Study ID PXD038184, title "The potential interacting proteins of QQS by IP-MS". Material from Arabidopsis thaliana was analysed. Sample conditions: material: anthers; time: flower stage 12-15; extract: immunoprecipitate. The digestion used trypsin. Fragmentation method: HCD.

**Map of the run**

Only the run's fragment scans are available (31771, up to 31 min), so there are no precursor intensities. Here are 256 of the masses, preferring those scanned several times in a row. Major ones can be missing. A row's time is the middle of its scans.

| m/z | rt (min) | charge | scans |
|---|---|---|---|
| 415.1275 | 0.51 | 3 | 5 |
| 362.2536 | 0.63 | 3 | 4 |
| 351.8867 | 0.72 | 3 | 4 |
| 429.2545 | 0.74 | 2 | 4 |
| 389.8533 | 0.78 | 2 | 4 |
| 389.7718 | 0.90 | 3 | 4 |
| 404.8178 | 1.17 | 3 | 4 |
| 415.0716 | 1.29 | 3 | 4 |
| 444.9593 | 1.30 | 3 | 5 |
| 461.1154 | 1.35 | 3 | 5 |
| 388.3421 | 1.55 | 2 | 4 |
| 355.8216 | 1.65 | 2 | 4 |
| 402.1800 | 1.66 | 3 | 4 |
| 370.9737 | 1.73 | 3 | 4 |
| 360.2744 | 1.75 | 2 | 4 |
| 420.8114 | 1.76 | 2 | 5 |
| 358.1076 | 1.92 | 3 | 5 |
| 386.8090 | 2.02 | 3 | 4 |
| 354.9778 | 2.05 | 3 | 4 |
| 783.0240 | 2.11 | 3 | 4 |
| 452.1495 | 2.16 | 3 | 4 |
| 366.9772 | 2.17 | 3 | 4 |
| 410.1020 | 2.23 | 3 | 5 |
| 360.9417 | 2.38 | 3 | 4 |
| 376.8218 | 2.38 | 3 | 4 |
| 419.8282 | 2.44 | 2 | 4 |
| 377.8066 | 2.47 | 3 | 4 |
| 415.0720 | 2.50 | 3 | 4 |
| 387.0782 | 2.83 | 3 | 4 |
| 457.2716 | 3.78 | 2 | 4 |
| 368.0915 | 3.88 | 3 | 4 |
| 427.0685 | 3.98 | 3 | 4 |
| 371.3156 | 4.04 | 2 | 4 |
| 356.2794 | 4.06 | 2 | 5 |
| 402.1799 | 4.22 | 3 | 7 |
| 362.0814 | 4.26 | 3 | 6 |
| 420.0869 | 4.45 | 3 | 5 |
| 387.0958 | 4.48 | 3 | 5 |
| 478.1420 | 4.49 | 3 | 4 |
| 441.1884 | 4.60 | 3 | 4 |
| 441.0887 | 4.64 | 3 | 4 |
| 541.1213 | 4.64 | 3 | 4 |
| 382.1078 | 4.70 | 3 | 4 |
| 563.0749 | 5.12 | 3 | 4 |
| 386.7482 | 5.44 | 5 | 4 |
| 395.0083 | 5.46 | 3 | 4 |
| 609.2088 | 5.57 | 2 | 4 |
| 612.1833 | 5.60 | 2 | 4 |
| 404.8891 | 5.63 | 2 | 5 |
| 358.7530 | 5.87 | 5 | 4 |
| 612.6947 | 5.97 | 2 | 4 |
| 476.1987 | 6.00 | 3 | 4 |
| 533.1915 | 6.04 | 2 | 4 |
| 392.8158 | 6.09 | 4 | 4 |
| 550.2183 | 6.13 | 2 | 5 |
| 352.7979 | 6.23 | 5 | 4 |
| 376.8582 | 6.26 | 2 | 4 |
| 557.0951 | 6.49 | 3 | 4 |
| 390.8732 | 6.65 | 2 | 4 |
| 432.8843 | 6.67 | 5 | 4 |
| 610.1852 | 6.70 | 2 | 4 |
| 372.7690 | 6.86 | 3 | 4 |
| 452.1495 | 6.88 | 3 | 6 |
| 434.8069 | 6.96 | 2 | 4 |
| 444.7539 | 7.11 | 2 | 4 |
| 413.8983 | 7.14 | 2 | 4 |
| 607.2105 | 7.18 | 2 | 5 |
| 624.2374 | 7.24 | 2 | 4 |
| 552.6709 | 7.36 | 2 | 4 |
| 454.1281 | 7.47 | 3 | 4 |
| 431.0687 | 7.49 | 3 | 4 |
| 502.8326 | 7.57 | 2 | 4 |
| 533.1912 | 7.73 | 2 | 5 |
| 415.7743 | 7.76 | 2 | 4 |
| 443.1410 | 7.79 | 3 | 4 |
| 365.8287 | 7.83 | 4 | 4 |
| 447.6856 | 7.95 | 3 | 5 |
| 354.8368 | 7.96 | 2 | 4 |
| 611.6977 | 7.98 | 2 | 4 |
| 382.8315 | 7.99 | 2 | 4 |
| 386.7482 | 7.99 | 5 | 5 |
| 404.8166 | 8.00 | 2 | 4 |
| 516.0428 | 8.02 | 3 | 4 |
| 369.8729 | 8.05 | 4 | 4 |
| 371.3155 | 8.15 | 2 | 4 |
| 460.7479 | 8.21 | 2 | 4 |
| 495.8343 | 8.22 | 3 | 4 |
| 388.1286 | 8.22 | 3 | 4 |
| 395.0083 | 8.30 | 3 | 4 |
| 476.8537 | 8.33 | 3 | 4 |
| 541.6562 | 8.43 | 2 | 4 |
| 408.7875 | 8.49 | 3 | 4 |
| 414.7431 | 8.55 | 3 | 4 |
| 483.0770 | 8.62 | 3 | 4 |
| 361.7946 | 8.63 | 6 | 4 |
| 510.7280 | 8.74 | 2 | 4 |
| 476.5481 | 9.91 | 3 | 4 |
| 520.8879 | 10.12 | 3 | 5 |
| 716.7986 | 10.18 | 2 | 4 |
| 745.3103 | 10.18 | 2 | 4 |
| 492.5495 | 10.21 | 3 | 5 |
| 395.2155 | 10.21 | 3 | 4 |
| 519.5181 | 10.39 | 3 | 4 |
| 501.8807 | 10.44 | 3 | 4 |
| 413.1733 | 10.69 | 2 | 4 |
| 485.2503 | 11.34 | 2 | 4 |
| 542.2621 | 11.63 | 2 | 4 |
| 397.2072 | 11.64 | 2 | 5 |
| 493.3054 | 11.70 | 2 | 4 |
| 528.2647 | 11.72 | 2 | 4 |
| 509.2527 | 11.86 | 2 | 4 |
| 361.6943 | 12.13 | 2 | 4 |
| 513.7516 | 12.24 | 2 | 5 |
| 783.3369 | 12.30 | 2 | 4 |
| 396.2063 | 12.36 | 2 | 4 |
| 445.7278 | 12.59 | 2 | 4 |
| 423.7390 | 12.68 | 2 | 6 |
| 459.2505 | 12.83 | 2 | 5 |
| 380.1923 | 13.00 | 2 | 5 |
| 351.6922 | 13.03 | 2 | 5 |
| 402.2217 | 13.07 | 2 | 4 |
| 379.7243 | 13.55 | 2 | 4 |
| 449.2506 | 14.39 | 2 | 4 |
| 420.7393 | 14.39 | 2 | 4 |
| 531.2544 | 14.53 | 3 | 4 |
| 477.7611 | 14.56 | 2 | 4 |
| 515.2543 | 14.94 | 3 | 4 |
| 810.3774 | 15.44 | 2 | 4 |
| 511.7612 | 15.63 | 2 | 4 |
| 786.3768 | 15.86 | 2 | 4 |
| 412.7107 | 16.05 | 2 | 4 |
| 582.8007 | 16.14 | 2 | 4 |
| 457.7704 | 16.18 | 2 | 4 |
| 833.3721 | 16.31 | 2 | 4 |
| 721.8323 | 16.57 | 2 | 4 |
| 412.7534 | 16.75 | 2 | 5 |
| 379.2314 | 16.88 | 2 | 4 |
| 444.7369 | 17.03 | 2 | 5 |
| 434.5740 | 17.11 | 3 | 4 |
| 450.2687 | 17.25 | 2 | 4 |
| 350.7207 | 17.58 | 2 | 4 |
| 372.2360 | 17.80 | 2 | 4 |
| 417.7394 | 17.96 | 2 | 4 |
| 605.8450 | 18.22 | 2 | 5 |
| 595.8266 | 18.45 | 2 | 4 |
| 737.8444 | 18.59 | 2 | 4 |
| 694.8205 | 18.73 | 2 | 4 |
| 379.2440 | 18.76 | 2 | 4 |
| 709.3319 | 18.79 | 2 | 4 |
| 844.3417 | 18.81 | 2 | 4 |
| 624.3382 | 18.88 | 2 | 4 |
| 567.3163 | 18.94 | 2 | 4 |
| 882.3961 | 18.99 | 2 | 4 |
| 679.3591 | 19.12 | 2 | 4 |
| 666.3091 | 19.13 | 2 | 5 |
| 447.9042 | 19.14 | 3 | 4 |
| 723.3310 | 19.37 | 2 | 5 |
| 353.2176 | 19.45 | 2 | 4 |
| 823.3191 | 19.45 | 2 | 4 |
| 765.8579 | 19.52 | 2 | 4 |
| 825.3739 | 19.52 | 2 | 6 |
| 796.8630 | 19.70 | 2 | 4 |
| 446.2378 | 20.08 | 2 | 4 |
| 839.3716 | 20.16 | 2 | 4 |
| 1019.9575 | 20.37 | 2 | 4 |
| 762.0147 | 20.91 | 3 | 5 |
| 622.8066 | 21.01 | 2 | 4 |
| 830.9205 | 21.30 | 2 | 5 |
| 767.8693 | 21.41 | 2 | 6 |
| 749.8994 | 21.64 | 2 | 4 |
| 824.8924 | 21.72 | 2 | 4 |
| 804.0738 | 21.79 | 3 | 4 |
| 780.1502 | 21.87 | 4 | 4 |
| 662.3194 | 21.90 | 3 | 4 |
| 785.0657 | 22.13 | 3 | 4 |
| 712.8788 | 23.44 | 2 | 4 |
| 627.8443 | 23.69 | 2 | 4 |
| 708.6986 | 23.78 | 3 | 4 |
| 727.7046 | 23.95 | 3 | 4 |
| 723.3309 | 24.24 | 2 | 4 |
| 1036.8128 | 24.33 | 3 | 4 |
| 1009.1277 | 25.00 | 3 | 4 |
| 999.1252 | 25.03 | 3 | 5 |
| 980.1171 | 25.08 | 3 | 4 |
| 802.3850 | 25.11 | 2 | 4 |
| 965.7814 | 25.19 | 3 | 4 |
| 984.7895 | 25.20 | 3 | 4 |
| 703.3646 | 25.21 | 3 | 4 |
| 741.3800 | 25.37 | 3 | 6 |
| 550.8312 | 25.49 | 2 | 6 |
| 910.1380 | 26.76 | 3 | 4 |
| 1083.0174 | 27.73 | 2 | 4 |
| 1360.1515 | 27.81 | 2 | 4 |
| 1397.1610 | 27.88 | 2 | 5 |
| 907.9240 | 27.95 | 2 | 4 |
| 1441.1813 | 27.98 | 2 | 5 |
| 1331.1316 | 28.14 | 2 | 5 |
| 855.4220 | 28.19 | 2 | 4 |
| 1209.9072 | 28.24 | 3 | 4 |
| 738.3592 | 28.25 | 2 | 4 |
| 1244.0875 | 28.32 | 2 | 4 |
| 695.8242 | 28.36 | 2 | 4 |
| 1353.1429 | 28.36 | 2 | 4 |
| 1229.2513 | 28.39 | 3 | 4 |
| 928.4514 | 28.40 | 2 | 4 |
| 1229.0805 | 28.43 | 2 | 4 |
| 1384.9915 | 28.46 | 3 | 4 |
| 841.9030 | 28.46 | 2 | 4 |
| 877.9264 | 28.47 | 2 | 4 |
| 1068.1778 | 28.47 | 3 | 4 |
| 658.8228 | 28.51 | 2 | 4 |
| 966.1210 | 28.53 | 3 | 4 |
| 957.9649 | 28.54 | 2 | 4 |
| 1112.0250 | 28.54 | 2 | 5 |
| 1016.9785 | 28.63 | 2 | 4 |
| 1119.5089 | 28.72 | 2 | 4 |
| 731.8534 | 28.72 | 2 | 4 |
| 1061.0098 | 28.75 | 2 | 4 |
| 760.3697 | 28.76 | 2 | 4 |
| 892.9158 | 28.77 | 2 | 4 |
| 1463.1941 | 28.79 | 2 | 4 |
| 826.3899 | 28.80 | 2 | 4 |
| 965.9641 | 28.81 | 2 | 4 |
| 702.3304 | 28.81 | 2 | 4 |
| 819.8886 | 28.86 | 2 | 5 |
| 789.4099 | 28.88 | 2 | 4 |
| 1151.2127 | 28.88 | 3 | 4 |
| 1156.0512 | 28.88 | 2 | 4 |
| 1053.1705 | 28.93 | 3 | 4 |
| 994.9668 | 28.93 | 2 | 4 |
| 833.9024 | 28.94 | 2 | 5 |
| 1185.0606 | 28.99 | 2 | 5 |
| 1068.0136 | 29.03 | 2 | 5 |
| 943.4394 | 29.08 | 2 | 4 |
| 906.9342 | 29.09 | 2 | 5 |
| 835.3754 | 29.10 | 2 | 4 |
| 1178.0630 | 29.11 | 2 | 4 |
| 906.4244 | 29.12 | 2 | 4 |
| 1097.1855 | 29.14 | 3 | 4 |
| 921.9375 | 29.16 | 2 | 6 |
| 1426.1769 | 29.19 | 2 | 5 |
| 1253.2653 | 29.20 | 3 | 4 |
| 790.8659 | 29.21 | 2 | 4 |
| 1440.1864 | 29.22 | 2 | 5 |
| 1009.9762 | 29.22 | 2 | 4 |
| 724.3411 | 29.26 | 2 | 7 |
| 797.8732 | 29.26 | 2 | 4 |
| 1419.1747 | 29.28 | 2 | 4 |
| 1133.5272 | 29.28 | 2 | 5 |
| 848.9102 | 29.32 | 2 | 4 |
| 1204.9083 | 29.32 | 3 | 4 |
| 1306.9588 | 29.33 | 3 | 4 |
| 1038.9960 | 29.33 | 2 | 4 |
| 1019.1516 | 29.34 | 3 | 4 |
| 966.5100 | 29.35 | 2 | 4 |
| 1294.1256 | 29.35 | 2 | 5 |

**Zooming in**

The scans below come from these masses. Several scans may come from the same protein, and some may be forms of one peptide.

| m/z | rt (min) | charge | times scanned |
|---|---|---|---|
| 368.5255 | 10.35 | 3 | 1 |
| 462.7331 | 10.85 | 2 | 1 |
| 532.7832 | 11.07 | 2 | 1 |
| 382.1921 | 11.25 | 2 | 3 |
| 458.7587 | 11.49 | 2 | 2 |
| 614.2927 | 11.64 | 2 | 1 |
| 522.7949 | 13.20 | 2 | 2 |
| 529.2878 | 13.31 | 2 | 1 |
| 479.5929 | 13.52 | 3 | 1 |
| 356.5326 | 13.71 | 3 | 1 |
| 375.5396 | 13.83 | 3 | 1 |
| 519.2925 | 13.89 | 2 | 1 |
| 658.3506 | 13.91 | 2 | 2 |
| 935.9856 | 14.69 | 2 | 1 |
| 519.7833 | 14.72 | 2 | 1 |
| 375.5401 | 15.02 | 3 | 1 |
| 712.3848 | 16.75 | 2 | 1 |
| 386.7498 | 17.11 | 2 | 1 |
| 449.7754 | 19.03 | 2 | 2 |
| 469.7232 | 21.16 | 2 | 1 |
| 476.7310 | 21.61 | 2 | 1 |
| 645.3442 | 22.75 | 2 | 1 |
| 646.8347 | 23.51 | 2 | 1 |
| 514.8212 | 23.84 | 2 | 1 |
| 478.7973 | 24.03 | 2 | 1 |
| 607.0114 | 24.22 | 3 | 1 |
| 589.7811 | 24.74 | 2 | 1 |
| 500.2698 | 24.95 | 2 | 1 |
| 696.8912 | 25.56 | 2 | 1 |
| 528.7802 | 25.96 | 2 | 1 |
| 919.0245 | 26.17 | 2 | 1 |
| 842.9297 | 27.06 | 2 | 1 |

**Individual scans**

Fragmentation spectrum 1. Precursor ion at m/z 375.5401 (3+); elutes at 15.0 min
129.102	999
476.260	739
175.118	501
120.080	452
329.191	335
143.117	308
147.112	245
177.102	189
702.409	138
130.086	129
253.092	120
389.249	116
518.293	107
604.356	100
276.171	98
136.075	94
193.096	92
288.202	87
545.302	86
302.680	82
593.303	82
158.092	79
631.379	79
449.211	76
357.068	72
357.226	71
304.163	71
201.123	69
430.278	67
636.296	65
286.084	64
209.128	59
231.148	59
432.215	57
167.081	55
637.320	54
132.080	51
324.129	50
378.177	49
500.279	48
Proposed peptide: [Carbamidomethyl]-IDHALETIR (about even); or IDH[Carbamidomethyl]ALETIR (less likely); or ID[Carbamidomethyl]HALETIR (less likely)
Fragment ions, taking the likeliest candidate: 143.117 -> a1, 158.092 -> y1-NH3, 175.118 -> y1, 288.202 -> y2, 304.163 -> b5++, 324.129 -> internal-DHA, 389.249 -> y3, 500.279 -> y4-H2O, 518.293 -> y4, 631.379 -> y5, 702.409 -> y6

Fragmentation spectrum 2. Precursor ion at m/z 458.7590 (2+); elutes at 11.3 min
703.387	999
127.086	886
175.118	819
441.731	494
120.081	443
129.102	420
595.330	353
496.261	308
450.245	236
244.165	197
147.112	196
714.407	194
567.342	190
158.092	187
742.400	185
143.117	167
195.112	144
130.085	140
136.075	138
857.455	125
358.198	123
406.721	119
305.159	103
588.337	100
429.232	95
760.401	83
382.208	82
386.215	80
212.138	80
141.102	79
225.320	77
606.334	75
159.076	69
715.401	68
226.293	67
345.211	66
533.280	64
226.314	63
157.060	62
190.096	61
Proposed peptide: [Carbamidomethyl]-RPANVFR (more likely than not)
Fragment ions: 120.081 -> immonium F, 158.092 -> y1-NH3, 175.118 -> y1, 305.159 -> y2-NH3, 382.208 -> internal-PANV, 450.245 -> parent-NH3++, 496.261 -> b4, 595.330 -> b5, 606.334 -> y5, 703.387 -> y6, 714.407 -> a6, 742.400 -> b6

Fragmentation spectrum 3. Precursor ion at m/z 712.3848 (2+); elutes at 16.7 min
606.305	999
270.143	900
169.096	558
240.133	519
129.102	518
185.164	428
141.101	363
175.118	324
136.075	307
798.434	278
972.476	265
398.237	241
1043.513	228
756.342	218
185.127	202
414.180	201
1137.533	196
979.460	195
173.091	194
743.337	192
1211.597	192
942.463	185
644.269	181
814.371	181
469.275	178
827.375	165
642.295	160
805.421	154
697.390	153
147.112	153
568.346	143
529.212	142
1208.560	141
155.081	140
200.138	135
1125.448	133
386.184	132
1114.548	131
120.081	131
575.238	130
Proposed peptide: LVPAAC[Propionamide]TEVAKPGP (highly likely)
Fragment ions: 141.101 -> internal-PA-CO, 155.081 -> y2-H2O, 169.096 -> internal-PA, 173.091 -> y2, 185.164 -> a2, 200.138 -> internal-AK, 240.133 -> internal-PAA, 270.143 -> y3, 398.237 -> y4, 414.180 -> internal-PAAC[Propionamide], 469.275 -> y5, 568.346 -> y6, 606.305 -> y12++, 644.269 -> internal-PAAC[Propionamide]TE, 697.390 -> y7, 798.434 -> y8, 972.476 -> y9, 1043.513 -> y10, 1114.548 -> y11, 1211.597 -> y12

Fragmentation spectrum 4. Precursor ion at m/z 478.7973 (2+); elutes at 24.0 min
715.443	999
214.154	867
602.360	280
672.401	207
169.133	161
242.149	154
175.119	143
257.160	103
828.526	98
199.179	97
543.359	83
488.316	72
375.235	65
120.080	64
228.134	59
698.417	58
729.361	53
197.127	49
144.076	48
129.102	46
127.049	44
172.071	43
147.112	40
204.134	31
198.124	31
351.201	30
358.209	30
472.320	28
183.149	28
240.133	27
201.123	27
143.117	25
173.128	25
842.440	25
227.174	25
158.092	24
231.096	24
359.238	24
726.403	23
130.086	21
Proposed peptide: QILKE[Carbamidomethyl]IR (about even); or QILK[Carbamidomethyl]EIR (less likely)
Fragment ions, taking the likeliest candidate: 158.092 -> y1-NH3, 175.119 -> y1, 199.179 -> internal-IL-CO, 214.154 -> a2, 227.174 -> internal-IL, 242.149 -> b2, 602.360 -> y4, 698.417 -> y5-NH3, 715.443 -> y5, 828.526 -> y6

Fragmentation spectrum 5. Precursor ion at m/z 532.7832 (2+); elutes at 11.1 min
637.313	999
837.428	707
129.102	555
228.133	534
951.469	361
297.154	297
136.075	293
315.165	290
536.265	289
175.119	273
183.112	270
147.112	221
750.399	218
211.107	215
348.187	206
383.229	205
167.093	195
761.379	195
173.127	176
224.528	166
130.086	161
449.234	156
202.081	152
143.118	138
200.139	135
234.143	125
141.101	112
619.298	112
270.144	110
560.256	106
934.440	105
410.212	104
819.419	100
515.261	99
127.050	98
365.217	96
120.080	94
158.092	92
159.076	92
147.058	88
Proposed peptide: INSITSTNSK (almost certain)
Fragment ions: 129.102 -> y1-H2O, 130.086 -> y1-NH3, 147.112 -> y1, 200.139 -> a2, 202.081 -> internal-NS, 211.107 -> b2-NH3, 228.133 -> b2, 234.143 -> y2, 297.154 -> b3-H2O, 315.165 -> b3, 348.187 -> y3, 410.212 -> y8-H2O++, 449.234 -> y4, 536.265 -> y5, 619.298 -> y6-H2O, 637.313 -> y6, 750.399 -> y7, 819.419 -> y8-H2O, 837.428 -> y8, 934.440 -> y9-NH3, 951.469 -> y9

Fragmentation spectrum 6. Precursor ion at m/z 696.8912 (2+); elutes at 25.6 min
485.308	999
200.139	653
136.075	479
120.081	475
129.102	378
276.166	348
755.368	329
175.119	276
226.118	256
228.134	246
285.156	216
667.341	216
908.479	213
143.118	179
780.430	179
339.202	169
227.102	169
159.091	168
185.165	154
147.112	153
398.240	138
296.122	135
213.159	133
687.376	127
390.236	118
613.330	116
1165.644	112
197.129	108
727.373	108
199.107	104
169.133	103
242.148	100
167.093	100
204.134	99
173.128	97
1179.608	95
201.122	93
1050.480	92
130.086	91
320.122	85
Proposed peptide: [Carbamidomethyl]-GLGLEYTVISVGK (more likely than not)
Fragment ions: 129.102 -> y1-H2O, 130.086 -> y1-NH3, 136.075 -> immonium Y, 147.112 -> y1, 200.139 -> a2, 204.134 -> y2, 228.134 -> b2, 285.156 -> b3, 390.236 -> y4, 398.240 -> b4, 485.308 -> y5-H2O, 1165.644 -> y11

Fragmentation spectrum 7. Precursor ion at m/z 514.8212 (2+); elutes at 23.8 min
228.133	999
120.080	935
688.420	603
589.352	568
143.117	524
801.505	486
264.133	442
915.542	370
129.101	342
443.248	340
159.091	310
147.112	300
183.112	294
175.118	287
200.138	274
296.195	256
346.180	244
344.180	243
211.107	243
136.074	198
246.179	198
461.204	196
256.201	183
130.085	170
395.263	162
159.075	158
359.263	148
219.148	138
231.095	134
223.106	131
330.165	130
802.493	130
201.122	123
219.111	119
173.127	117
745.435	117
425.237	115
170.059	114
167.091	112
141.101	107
Proposed peptide: INIVTEIVK (almost certain)
Fragment ions: 129.101 -> y1-H2O, 130.085 -> y1-NH3, 147.112 -> y1, 200.138 -> a2, 211.107 -> b2-NH3, 228.133 -> b2, 246.179 -> y2, 330.165 -> internal-VTE, 344.180 -> internal-TEI, 359.263 -> y3, 443.248 -> internal-IVTE, 589.352 -> y5, 688.420 -> y6, 801.505 -> y7, 915.542 -> y8

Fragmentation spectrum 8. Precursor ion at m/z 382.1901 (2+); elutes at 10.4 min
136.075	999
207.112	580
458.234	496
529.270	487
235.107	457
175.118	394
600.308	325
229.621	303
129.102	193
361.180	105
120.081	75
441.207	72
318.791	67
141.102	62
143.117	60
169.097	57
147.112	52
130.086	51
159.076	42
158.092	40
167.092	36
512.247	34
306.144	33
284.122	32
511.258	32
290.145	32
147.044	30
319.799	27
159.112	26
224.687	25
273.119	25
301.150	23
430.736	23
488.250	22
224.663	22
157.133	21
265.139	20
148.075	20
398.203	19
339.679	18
Proposed peptide: YAAPADR (almost certain)
Fragment ions: 136.075 -> immonium Y, 141.102 -> internal-AP-CO, 158.092 -> y1-NH3, 169.097 -> internal-AP, 175.118 -> y1, 207.112 -> a2, 229.621 -> y4++, 235.107 -> b2, 265.139 -> y5++, 273.119 -> y2-NH3, 284.122 -> internal-PAD, 290.145 -> y2, 306.144 -> b3, 361.180 -> y3, 441.207 -> y4-NH3, 458.234 -> y4, 511.258 -> y5-H2O, 512.247 -> y5-NH3, 529.270 -> y5, 600.308 -> y6

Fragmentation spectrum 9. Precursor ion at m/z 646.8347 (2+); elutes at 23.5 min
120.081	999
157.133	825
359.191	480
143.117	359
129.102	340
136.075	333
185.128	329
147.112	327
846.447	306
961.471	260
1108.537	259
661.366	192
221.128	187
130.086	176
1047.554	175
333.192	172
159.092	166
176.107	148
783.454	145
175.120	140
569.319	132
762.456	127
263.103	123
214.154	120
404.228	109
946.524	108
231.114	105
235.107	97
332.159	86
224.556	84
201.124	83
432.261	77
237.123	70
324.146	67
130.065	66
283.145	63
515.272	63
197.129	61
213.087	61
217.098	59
Proposed peptide: AIFDGQGSLAWK (almost certain)
Fragment ions: 120.081 -> immonium F, 129.102 -> y1-H2O, 130.086 -> y1-NH3, 147.112 -> y1, 157.133 -> a2, 159.092 -> immonium W, 185.128 -> b2, 201.124 -> internal-SL, 235.107 -> internal-FD-CO, 263.103 -> internal-FD, 333.192 -> y2, 404.228 -> y3, 661.366 -> y6, 846.447 -> y8, 961.471 -> y9, 1108.537 -> y10

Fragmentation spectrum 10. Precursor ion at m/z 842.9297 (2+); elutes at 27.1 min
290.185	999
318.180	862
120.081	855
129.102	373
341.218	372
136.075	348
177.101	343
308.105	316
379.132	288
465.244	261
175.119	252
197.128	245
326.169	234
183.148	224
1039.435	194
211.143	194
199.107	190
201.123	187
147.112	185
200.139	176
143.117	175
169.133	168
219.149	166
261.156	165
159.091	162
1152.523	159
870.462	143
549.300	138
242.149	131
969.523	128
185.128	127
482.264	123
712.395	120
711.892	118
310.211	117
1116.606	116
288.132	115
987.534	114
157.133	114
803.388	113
Proposed peptide: DDQPLFVFQITSFK (highly likely)
Fragment ions: 120.081 -> immonium F, 129.102 -> y1-H2O, 147.112 -> y1, 482.264 -> y4, 870.462 -> y7, 969.523 -> y8, 1116.606 -> y9

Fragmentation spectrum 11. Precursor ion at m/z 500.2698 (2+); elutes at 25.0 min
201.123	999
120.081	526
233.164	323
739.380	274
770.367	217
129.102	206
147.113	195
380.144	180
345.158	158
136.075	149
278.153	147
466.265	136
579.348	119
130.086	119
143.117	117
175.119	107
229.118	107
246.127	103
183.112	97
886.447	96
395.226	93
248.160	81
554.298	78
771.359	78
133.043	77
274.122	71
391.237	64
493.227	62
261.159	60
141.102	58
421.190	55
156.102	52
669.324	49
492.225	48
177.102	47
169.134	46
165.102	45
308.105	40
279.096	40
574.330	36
Proposed peptide: LFC[Carbamidomethyl]IAFTK (almost certain)
Fragment ions: 120.081 -> immonium F, 129.102 -> y1-H2O, 130.086 -> y1-NH3, 133.043 -> immonium C(cam), 147.113 -> y1, 233.164 -> a2, 248.160 -> y2, 261.159 -> b2, 345.158 -> internal-C[Carbamidomethyl]IA, 395.226 -> y3, 421.190 -> b3, 466.265 -> y4, 492.225 -> internal-FC[Carbamidomethyl]IA, 579.348 -> y5, 739.380 -> y6, 886.447 -> y7

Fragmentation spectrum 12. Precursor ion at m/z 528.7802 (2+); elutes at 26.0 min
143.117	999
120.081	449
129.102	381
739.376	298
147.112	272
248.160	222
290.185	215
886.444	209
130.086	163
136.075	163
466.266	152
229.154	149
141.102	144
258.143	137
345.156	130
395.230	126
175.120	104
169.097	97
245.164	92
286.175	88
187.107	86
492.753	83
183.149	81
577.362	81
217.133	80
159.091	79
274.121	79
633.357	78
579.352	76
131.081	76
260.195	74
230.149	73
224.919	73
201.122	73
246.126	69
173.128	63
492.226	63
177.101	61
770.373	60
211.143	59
Compared with scan 11, this peptide measures about 57.02 Da heavier. Recurring here: scan 11's y1, y2, y3, y4, y5, y6 and y7.
Proposed peptide: [Carbamidomethyl]-LFC[Carbamidomethyl]IAFTK (highly likely)
Fragment ions: 120.081 -> immonium F, 129.102 -> y1-H2O, 130.086 -> y1-NH3, 143.117 -> a1, 147.112 -> y1, 230.149 -> y2-H2O, 246.126 -> internal-C[Carbamidomethyl]I-CO, 248.160 -> y2, 274.121 -> internal-C[Carbamidomethyl]I, 290.185 -> a2, 345.156 -> internal-C[Carbamidomethyl]IA, 395.230 -> y3, 466.266 -> y4, 492.226 -> internal-FC[Carbamidomethyl]IA, 579.352 -> y5, 739.376 -> y6, 886.444 -> y7

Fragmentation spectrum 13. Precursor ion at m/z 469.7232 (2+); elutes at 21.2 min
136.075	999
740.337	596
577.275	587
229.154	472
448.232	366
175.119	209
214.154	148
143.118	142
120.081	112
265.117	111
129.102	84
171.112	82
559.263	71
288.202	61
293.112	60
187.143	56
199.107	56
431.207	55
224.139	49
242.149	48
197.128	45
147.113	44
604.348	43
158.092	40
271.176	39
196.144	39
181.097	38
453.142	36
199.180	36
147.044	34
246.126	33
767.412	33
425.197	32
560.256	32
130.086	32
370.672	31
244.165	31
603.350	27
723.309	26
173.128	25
Proposed peptide: TPYEC[Carbamidomethyl]LR (almost certain)
Fragment ions: 136.075 -> immonium Y, 158.092 -> y1-NH3, 171.112 -> a2, 175.119 -> y1, 181.097 -> b2-H2O, 199.107 -> b2, 265.117 -> internal-YE-CO, 271.176 -> y2-NH3, 288.202 -> y2, 293.112 -> internal-YE, 370.672 -> y5++, 431.207 -> y3-NH3, 448.232 -> y3, 453.142 -> internal-YEC[Carbamidomethyl], 559.263 -> y4-H2O, 577.275 -> y4, 723.309 -> y5-NH3, 740.337 -> y5

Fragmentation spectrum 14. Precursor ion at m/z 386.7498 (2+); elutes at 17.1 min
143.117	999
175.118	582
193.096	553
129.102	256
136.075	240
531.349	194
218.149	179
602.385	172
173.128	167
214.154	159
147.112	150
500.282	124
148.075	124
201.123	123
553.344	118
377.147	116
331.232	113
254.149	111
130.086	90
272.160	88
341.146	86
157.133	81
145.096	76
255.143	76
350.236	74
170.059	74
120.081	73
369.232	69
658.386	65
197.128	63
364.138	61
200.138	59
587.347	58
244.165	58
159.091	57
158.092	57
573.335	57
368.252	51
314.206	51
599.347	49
Proposed peptide: [Carbamidomethyl]-LASIIAK (highly likely)
Fragment ions: 129.102 -> y1-H2O, 130.086 -> y1-NH3, 143.117 -> a1, 147.112 -> y1, 200.138 -> y2-H2O, 201.123 -> y2-NH3, 214.154 -> a2, 218.149 -> y2, 254.149 -> internal-ASI-H2O, 272.160 -> internal-ASI, 314.206 -> y3-NH3, 331.232 -> y3, 531.349 -> y5, 602.385 -> y6

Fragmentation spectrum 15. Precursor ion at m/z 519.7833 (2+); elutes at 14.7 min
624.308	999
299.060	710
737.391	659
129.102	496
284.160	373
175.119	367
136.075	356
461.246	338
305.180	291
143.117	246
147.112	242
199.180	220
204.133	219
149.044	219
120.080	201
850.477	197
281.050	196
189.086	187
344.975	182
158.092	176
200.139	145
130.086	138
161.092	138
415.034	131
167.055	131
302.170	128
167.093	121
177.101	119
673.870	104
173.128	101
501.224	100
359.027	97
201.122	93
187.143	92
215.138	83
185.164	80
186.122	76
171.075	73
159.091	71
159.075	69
Proposed peptide: TSIIYGQTR (almost certain)
Fragment ions: 136.075 -> immonium Y, 158.092 -> y1-NH3, 161.092 -> a2, 171.075 -> b2-H2O, 173.128 -> internal-SI-CO, 175.119 -> y1, 189.086 -> b2, 201.122 -> internal-SI, 284.160 -> b3-H2O, 302.170 -> b3, 461.246 -> y4, 624.308 -> y5, 737.391 -> y6, 850.477 -> y7

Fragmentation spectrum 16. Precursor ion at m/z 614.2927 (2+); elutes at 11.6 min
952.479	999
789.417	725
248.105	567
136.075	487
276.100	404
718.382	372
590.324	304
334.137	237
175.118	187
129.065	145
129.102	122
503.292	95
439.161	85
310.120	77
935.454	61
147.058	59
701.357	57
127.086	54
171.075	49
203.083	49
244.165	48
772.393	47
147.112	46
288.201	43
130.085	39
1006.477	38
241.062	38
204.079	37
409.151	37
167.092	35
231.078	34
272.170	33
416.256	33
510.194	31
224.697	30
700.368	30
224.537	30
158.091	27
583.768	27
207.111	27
Proposed peptide: TC[Propionamide]YAQSSQIR (more likely than not)
Fragment ions: 136.075 -> immonium Y, 158.091 -> y1-NH3, 175.118 -> y1, 248.105 -> a2, 276.100 -> b2, 288.201 -> y2, 409.151 -> internal-C[Propionamide]YA, 416.256 -> y3, 439.161 -> b3, 503.292 -> y4, 510.194 -> b4, 590.324 -> y5, 700.368 -> y6-H2O, 701.357 -> y6-NH3, 718.382 -> y6, 772.393 -> y7-NH3, 789.417 -> y7, 935.454 -> y8-NH3, 952.479 -> y8

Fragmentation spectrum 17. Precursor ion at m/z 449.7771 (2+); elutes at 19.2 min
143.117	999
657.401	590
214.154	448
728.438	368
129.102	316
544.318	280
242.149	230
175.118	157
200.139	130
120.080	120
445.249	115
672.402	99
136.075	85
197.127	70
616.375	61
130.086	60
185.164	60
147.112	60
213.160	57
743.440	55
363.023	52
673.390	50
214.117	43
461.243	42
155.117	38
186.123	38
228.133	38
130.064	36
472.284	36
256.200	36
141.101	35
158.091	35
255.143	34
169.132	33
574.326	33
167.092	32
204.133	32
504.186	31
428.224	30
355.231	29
Proposed peptide: [Carbamidomethyl]-LAIVNVGR (highly likely)
Fragment ions: 143.117 -> a1, 158.091 -> y1-NH3, 175.118 -> y1, 185.164 -> internal-IV-CO, 186.123 -> internal-VN-CO, 213.160 -> internal-IV, 214.117 -> internal-VN, 214.154 -> a2, 242.149 -> b2, 355.231 -> b3, 428.224 -> y4-NH3, 445.249 -> y4, 544.318 -> y5, 657.401 -> y6, 728.438 -> y7

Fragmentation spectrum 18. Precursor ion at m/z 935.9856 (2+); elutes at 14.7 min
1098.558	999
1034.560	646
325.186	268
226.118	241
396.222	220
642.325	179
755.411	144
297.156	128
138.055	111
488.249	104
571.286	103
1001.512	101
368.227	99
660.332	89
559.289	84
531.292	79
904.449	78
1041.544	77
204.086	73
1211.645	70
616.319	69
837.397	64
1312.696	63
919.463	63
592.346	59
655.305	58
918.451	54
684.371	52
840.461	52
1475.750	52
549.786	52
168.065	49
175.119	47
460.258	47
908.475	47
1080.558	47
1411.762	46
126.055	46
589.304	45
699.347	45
Proposed peptide: APQVYTIPPPKE[Carbamidomethyl]QM[Oxidation]AK (less likely)
Fragment ions: 226.118 -> internal-PQ, 297.156 -> b3, 325.186 -> internal-PQV, 368.227 -> a4, 396.222 -> b4, 488.249 -> internal-PQVY, 531.292 -> a5, 549.786 -> y9++, 559.289 -> b5, 642.325 -> b6-H2O, 660.332 -> b6, 755.411 -> b7-H2O, 840.461 -> y7-CH4SO, 904.449 -> y7, 1001.512 -> y8, 1034.560 -> y9-CH4SO, 1080.558 -> y9-H2O, 1098.558 -> y9, 1211.645 -> y10, 1312.696 -> y11, 1411.762 -> y12-CH4SO, 1475.750 -> y12

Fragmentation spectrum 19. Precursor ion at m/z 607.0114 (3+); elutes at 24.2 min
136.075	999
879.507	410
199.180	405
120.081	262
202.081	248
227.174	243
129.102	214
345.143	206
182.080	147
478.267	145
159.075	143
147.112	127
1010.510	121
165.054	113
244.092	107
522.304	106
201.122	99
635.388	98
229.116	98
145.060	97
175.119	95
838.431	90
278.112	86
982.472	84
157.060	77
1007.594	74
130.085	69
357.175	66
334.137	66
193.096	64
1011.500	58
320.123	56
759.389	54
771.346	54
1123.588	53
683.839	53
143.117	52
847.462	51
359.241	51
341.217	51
Proposed peptide: IILINEIDSTTKPFSK (highly likely)
Fragment ions: 120.081 -> immonium F, 129.102 -> y1-H2O, 130.085 -> y1-NH3, 147.112 -> y1, 199.180 -> a2, 227.174 -> b2, 341.217 -> internal-LIN, 357.175 -> internal-INE, 478.267 -> y4, 683.839 -> y12++, 1010.510 -> y9, 1123.588 -> y10

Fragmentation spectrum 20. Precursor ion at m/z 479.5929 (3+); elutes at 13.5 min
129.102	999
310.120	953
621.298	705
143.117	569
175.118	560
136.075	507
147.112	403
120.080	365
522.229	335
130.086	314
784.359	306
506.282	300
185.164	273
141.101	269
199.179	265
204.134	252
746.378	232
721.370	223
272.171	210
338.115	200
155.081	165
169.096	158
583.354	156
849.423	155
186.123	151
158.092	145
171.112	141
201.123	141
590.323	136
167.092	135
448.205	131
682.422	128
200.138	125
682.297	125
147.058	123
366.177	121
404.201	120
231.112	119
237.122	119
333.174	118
Proposed peptide: LIPTYQSQPHPR (highly likely)
Fragment ions: 136.075 -> immonium Y, 158.092 -> y1-NH3, 175.118 -> y1, 199.179 -> a2, 272.171 -> y2, 404.201 -> y10+++, 506.282 -> y4, 721.370 -> y6, 849.423 -> y7

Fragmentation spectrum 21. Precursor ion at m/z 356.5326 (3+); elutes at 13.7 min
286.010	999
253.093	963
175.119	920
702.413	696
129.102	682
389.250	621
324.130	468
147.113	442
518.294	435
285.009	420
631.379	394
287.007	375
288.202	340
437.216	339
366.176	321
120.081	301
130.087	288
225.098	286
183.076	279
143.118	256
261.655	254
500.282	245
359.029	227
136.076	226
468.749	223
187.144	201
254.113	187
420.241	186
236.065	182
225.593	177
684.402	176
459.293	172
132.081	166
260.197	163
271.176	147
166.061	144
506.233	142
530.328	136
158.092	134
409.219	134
Proposed peptide: IDHALETIR (almost certain)
Fragment ions: 158.092 -> y1-NH3, 175.119 -> y1, 271.176 -> y2-NH3, 288.202 -> y2, 324.130 -> internal-DHA, 366.176 -> b3, 389.250 -> y3, 409.219 -> a4, 420.241 -> y7++, 437.216 -> b4, 468.749 -> y8-H2O++, 500.282 -> y4-H2O, 518.294 -> y4, 631.379 -> y5, 684.402 -> y6-H2O, 702.413 -> y6

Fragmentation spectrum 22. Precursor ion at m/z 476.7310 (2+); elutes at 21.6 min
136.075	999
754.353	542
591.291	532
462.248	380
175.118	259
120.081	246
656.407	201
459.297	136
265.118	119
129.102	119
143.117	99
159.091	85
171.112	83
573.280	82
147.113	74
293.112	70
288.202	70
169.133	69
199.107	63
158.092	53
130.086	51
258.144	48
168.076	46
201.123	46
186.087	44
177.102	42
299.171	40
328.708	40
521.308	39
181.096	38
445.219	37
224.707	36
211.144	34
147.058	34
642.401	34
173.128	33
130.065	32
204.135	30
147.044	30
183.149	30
Compared with scan 13, this peptide measures about 14.02 Da heavier. Shared peaks include scan 13's b2, y1 and y2. Moved by the same mass: scan 13's y3 to 462.248, y4 to 591.291, y5 to 754.353.
Proposed peptide: TPYEC[Propionamide]LR (highly likely)
Fragment ions: 136.075 -> immonium Y, 158.092 -> y1-NH3, 171.112 -> a2, 175.118 -> y1, 181.096 -> b2-H2O, 199.107 -> b2, 265.118 -> internal-YE-CO, 288.202 -> y2, 293.112 -> internal-YE, 445.219 -> y3-NH3, 462.248 -> y3, 573.280 -> y4-H2O, 591.291 -> y4, 754.353 -> y5

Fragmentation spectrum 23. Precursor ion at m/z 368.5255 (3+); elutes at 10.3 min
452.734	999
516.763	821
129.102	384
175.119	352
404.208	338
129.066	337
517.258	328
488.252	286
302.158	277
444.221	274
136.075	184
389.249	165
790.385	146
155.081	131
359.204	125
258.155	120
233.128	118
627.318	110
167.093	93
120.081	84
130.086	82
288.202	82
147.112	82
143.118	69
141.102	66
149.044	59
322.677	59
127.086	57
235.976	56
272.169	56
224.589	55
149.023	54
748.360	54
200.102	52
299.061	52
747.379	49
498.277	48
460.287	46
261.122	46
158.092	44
Proposed peptide: AGAPYERPSR (almost certain)
Fragment ions: 129.066 -> b2, 136.075 -> immonium Y, 158.092 -> y1-NH3, 175.119 -> y1, 200.102 -> b3, 233.128 -> internal-PY-CO, 258.155 -> y4++, 261.122 -> internal-PY, 302.158 -> y7+++, 322.677 -> y5++, 359.204 -> y3, 404.208 -> y6++, 444.221 -> y7-NH3++, 452.734 -> y7++, 488.252 -> y8++, 498.277 -> y4-NH3, 516.763 -> y9++, 627.318 -> y5-NH3, 790.385 -> y6-NH3

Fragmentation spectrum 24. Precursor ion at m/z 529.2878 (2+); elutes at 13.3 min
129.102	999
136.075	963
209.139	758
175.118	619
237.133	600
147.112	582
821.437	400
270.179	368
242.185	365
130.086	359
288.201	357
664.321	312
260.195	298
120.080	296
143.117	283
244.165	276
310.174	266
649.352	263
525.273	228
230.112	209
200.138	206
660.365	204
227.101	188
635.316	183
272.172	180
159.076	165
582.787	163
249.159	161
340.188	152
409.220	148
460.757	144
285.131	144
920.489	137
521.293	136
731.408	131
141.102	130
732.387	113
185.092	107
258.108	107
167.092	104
Proposed peptide: HVTAPEIYK (almost certain)
Fragment ions: 129.102 -> y1-H2O, 130.086 -> y1-NH3, 136.075 -> immonium Y, 147.112 -> y1, 209.139 -> a2, 237.133 -> b2, 310.174 -> y2, 409.220 -> b4, 460.757 -> y8++, 635.316 -> b6, 649.352 -> y5, 821.437 -> y7

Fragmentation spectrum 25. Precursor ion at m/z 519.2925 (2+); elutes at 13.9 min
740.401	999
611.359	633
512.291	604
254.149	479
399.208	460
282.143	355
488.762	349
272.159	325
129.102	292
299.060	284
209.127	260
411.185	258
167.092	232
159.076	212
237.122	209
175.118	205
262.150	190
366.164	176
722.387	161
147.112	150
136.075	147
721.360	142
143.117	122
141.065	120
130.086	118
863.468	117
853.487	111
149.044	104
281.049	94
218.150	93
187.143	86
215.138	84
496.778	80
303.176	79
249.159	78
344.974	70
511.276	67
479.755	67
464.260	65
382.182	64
Proposed peptide: H[Carbamidomethyl]GLVQEVAK (less likely); or [Carbamidomethyl]-HGLVQEVAK (less likely)
Fragment ions, taking the likeliest candidate: 129.102 -> y1-H2O, 130.086 -> y1-NH3, 147.112 -> y1, 167.092 -> a1, 218.150 -> y2, 464.260 -> b4, 721.360 -> b6

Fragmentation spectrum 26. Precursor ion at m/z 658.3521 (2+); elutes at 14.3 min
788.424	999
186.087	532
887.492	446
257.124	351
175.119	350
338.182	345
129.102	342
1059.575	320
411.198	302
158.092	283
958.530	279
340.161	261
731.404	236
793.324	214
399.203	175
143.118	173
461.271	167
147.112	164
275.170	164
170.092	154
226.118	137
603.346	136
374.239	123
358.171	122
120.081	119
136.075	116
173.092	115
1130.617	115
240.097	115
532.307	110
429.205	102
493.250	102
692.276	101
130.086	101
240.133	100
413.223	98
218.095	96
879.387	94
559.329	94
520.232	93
Proposed peptide: NAATAVGGAAASVGAK (almost certain)
Fragment ions: 129.102 -> y1-H2O, 130.086 -> y1-NH3, 147.112 -> y1, 158.092 -> a2, 173.092 -> internal-AT, 186.087 -> b2, 240.097 -> b3-NH3, 257.124 -> b3, 275.170 -> y3, 340.161 -> b4-H2O, 358.171 -> b4, 374.239 -> y4, 411.198 -> b5-H2O, 429.205 -> b5, 461.271 -> y5, 532.307 -> y6, 603.346 -> y7, 731.404 -> y9, 788.424 -> y10, 887.492 -> y11, 958.530 -> y12, 1059.575 -> y13, 1130.617 -> y14

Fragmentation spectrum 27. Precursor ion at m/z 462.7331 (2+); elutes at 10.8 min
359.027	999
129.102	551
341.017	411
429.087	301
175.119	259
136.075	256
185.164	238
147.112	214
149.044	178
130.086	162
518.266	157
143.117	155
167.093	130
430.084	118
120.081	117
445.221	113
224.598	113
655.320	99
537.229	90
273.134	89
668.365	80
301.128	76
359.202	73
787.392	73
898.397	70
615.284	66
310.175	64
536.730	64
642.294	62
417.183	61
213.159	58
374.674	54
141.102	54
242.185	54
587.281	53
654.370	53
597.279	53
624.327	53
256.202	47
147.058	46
Proposed peptide: HYGVSAYK (highly likely)
Fragment ions: 129.102 -> y1-H2O, 130.086 -> y1-NH3, 136.075 -> immonium Y, 147.112 -> y1, 273.134 -> a2, 301.128 -> b2, 310.175 -> y2, 597.279 -> b6-H2O, 615.284 -> b6, 624.327 -> y6, 787.392 -> y7

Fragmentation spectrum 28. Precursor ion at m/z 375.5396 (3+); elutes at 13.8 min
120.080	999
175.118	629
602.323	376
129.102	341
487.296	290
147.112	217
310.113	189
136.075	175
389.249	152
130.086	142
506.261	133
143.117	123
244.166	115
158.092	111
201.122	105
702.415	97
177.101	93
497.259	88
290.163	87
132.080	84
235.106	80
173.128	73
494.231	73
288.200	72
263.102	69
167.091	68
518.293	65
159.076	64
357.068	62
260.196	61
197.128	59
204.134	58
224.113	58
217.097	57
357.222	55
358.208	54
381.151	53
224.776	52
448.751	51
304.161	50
Compared with scan 21, this peptide measures about 57.02 Da heavier. Recurring here: that scan's y1, y2, y3, y4 and y6. Moved by the same mass, divided by the ion's charge: that scan's b4 to 494.231, y7++ to 448.751.
Proposed peptide: IDH[Carbamidomethyl]ALETIR (more likely than not)
Fragment ions: 158.092 -> y1-NH3, 175.118 -> y1, 201.122 -> a2, 288.200 -> y2, 304.161 -> b5++, 381.151 -> internal-DH[Carbamidomethyl]A, 389.249 -> y3, 448.751 -> y7++, 494.231 -> b4, 497.259 -> y8-H2O++, 506.261 -> y8++, 518.293 -> y4, 702.415 -> y6

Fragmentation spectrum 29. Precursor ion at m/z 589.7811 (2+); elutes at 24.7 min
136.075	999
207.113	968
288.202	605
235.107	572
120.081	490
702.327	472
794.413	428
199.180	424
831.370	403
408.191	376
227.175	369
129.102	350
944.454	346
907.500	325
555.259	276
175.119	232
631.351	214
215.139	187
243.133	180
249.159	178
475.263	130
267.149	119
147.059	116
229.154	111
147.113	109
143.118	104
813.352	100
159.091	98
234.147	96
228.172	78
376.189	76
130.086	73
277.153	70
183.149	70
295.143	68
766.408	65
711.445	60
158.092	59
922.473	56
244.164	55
Proposed peptide: AYLEFFC[Propionamide]SK (highly likely)
Fragment ions: 120.081 -> immonium F, 129.102 -> y1-H2O, 130.086 -> y1-NH3, 136.075 -> immonium Y, 147.113 -> y1, 207.113 -> a2, 215.139 -> internal-LE-CO, 234.147 -> y2, 235.107 -> b2, 243.133 -> internal-LE, 249.159 -> internal-YL-CO, 267.149 -> internal-FF-CO, 277.153 -> internal-YL, 295.143 -> internal-FF, 408.191 -> y3, 555.259 -> y4, 702.327 -> y5, 813.352 -> y6-H2O, 831.370 -> y6, 944.454 -> y7

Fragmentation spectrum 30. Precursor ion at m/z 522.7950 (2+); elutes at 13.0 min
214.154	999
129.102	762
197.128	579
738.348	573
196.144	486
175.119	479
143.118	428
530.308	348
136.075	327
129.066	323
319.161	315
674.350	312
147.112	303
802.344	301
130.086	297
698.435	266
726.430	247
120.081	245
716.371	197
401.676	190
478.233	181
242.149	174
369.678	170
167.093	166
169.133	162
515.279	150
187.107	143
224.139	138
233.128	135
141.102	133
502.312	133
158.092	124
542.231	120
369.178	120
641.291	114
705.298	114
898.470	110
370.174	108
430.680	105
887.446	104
Proposed peptide: RPYIPVD[Carbamidomethyl]K (about even)
Fragment ions: 129.102 -> y1-H2O, 130.086 -> y1-NH3, 136.075 -> immonium Y, 147.112 -> y1, 319.161 -> y2, 502.312 -> a4, 515.279 -> y4, 530.308 -> b4, 698.435 -> a6, 726.430 -> b6, 898.470 -> b7

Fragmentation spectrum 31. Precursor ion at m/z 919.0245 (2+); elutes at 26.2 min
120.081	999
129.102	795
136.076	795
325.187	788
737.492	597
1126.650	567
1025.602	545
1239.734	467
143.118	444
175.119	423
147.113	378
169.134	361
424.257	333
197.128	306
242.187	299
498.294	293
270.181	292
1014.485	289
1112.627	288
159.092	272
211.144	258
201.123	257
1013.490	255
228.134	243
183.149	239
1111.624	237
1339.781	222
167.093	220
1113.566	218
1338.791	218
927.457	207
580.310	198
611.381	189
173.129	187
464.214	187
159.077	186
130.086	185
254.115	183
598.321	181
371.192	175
Proposed peptide: SSPVQVLTGGSSPPAVLIK (highly likely)
Fragment ions: 129.102 -> y1-H2O, 130.086 -> y1-NH3, 147.113 -> y1, 242.187 -> y2-H2O, 254.115 -> b3-H2O, 325.187 -> internal-PVQ, 371.192 -> b4, 424.257 -> internal-PVQV, 580.310 -> b6-H2O, 598.321 -> b6, 737.492 -> y7, 1025.602 -> y11, 1126.650 -> y12, 1239.734 -> y13, 1338.791 -> y14

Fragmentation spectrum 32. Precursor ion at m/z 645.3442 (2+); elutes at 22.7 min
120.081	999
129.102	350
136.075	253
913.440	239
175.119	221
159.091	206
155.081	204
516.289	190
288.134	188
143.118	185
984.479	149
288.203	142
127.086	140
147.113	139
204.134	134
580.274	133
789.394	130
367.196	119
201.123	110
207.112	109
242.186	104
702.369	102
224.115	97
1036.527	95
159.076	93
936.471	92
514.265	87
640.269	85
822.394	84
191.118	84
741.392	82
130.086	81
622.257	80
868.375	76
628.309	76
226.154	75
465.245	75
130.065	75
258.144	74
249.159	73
Proposed peptide: GPVTLELN[Deamidated]GNFK (almost certain)
Fragment ions: 120.081 -> immonium F, 127.086 -> a2, 129.102 -> y1-H2O, 130.086 -> y1-NH3, 147.113 -> y1, 155.081 -> b2, 226.154 -> a3, 465.245 -> y4, 580.274 -> y5, 822.394 -> y7, 1036.527 -> y9

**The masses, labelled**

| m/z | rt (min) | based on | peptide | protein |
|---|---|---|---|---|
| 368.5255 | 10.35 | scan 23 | AGAPYERPSR | RZ1C |
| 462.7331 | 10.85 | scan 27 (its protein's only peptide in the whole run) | HYGVSAYK | CATHB2 (rests on one peptide) |
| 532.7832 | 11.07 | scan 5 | INSITSTNSK | At3g07850 |
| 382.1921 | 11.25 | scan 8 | YAAPADR | RZ1C |
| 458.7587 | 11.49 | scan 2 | [Carbamidomethyl]-RPANVFR (uncertain) | MTHFR1 (or a close relative), if the peptide is right |
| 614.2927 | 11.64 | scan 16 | TC[Propionamide]YAQSSQIR (uncertain) | RPS3AA (or a close relative), if the peptide is right |
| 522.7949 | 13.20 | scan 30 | RPYIPVD[Carbamidomethyl]K (only a guess) | ATPC1, if the peptide is right |
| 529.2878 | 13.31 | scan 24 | HVTAPEIYK | AAE11 (or a close relative) |
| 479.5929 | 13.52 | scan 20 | LIPTYQSQPHPR | AAE11 |
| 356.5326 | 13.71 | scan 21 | IDHALETIR | MTHFR1 (or a close relative) |
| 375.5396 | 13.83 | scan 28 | IDH[Carbamidomethyl]ALETIR (uncertain) | MTHFR1 (or a close relative), if the peptide is right |
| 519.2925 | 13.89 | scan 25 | H[Carbamidomethyl]GLVQEVAK (only a guess) | HEMB1, if the peptide is right |
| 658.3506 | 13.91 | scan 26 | NAATAVGGAAASVGAK | At3g07850 |
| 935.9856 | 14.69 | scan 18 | APQVYTIPPPKE[Carbamidomethyl]QM[Oxidation]AK (only a guess) | - |
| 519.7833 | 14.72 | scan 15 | TSIIYGQTR | AAE11 (or a close relative) |
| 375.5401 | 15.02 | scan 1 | [Carbamidomethyl]-IDHALETIR (only a guess) | MTHFR1 (or a close relative), if the peptide is right |
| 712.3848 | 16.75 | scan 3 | LVPAAC[Propionamide]TEVAKPGP | At3g07850 |
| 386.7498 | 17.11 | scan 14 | [Carbamidomethyl]-LASIIAK | RPL13AB |
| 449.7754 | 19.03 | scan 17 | [Carbamidomethyl]-LAIVNVGR | RPN11 |
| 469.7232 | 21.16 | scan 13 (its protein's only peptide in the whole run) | TPYEC[Carbamidomethyl]LR | Uncharacterized protein (A0A5S9WX28) (rests on one peptide) |
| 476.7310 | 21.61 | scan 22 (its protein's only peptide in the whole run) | TPYEC[Propionamide]LR | Uncharacterized protein (A0A5S9WX28) (rests on one peptide) |
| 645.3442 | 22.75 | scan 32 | GPVTLELN[Deamidated]GNFK | At3g07850 |
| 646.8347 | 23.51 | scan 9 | AIFDGQGSLAWK | At3g07850 |
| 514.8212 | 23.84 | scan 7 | INIVTEIVK | ATPD |
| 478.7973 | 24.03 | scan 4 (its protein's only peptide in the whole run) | QILKE[Carbamidomethyl]IR (uncertain) | PPI1, if the peptide is right (rests on one peptide) |
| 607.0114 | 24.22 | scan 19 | IILINEIDSTTKPFSK | AAE11 |
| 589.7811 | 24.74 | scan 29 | AYLEFFC[Propionamide]SK | MTHFR1 (or a close relative) |
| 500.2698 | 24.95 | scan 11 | LFC[Carbamidomethyl]IAFTK | RPS3AA |
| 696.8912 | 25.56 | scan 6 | [Carbamidomethyl]-GLGLEYTVISVGK (uncertain) | ATPC1, if the peptide is right |
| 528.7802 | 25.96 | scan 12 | [Carbamidomethyl]-LFC[Carbamidomethyl]IAFTK | RPS3AA |
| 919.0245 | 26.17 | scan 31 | SSPVQVLTGGSSPPAVLIK | AAE11 |
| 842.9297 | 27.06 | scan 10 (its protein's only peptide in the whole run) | DDQPLFVFQITSFK | GLC (rests on one peptide) |

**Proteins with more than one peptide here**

- Scans 3, 5, 9, 26 and 32: 5 peptides of Exopolygalacturonase clone GBGA483 (At3g07850, P49063). These scans cover residues 45-60, 123-134, 164-175, 202-211 and 431-444 of its 444 residues.
- Scans 8 and 23: 2 peptides of Glycine-rich RNA-binding protein RZ1C (RZ1C, Q8RWN5). These scans cover residues 218-224 and 285-294 of its 310 residues.
- Scans 15, 19, 20, 24 and 31: 5 peptides of Butyrate--CoA ligase AAE11, peroxisomal (AAE11, Q9C8D4). These scans cover residues 31-39, 131-158, 260-268 and 300-318 of its 572 residues. 2 of the peptides could also come from a close relative.
- Scans 21 and 29: 2 peptides of Methylenetetrahydrofolate reductase (NADH) 1 (MTHFR1, Q9SE60). These scans cover residues 92-100 and 468-476 of its 592 residues. Each could also come from a close relative. Scans 1, 2 and 28 may belong here too.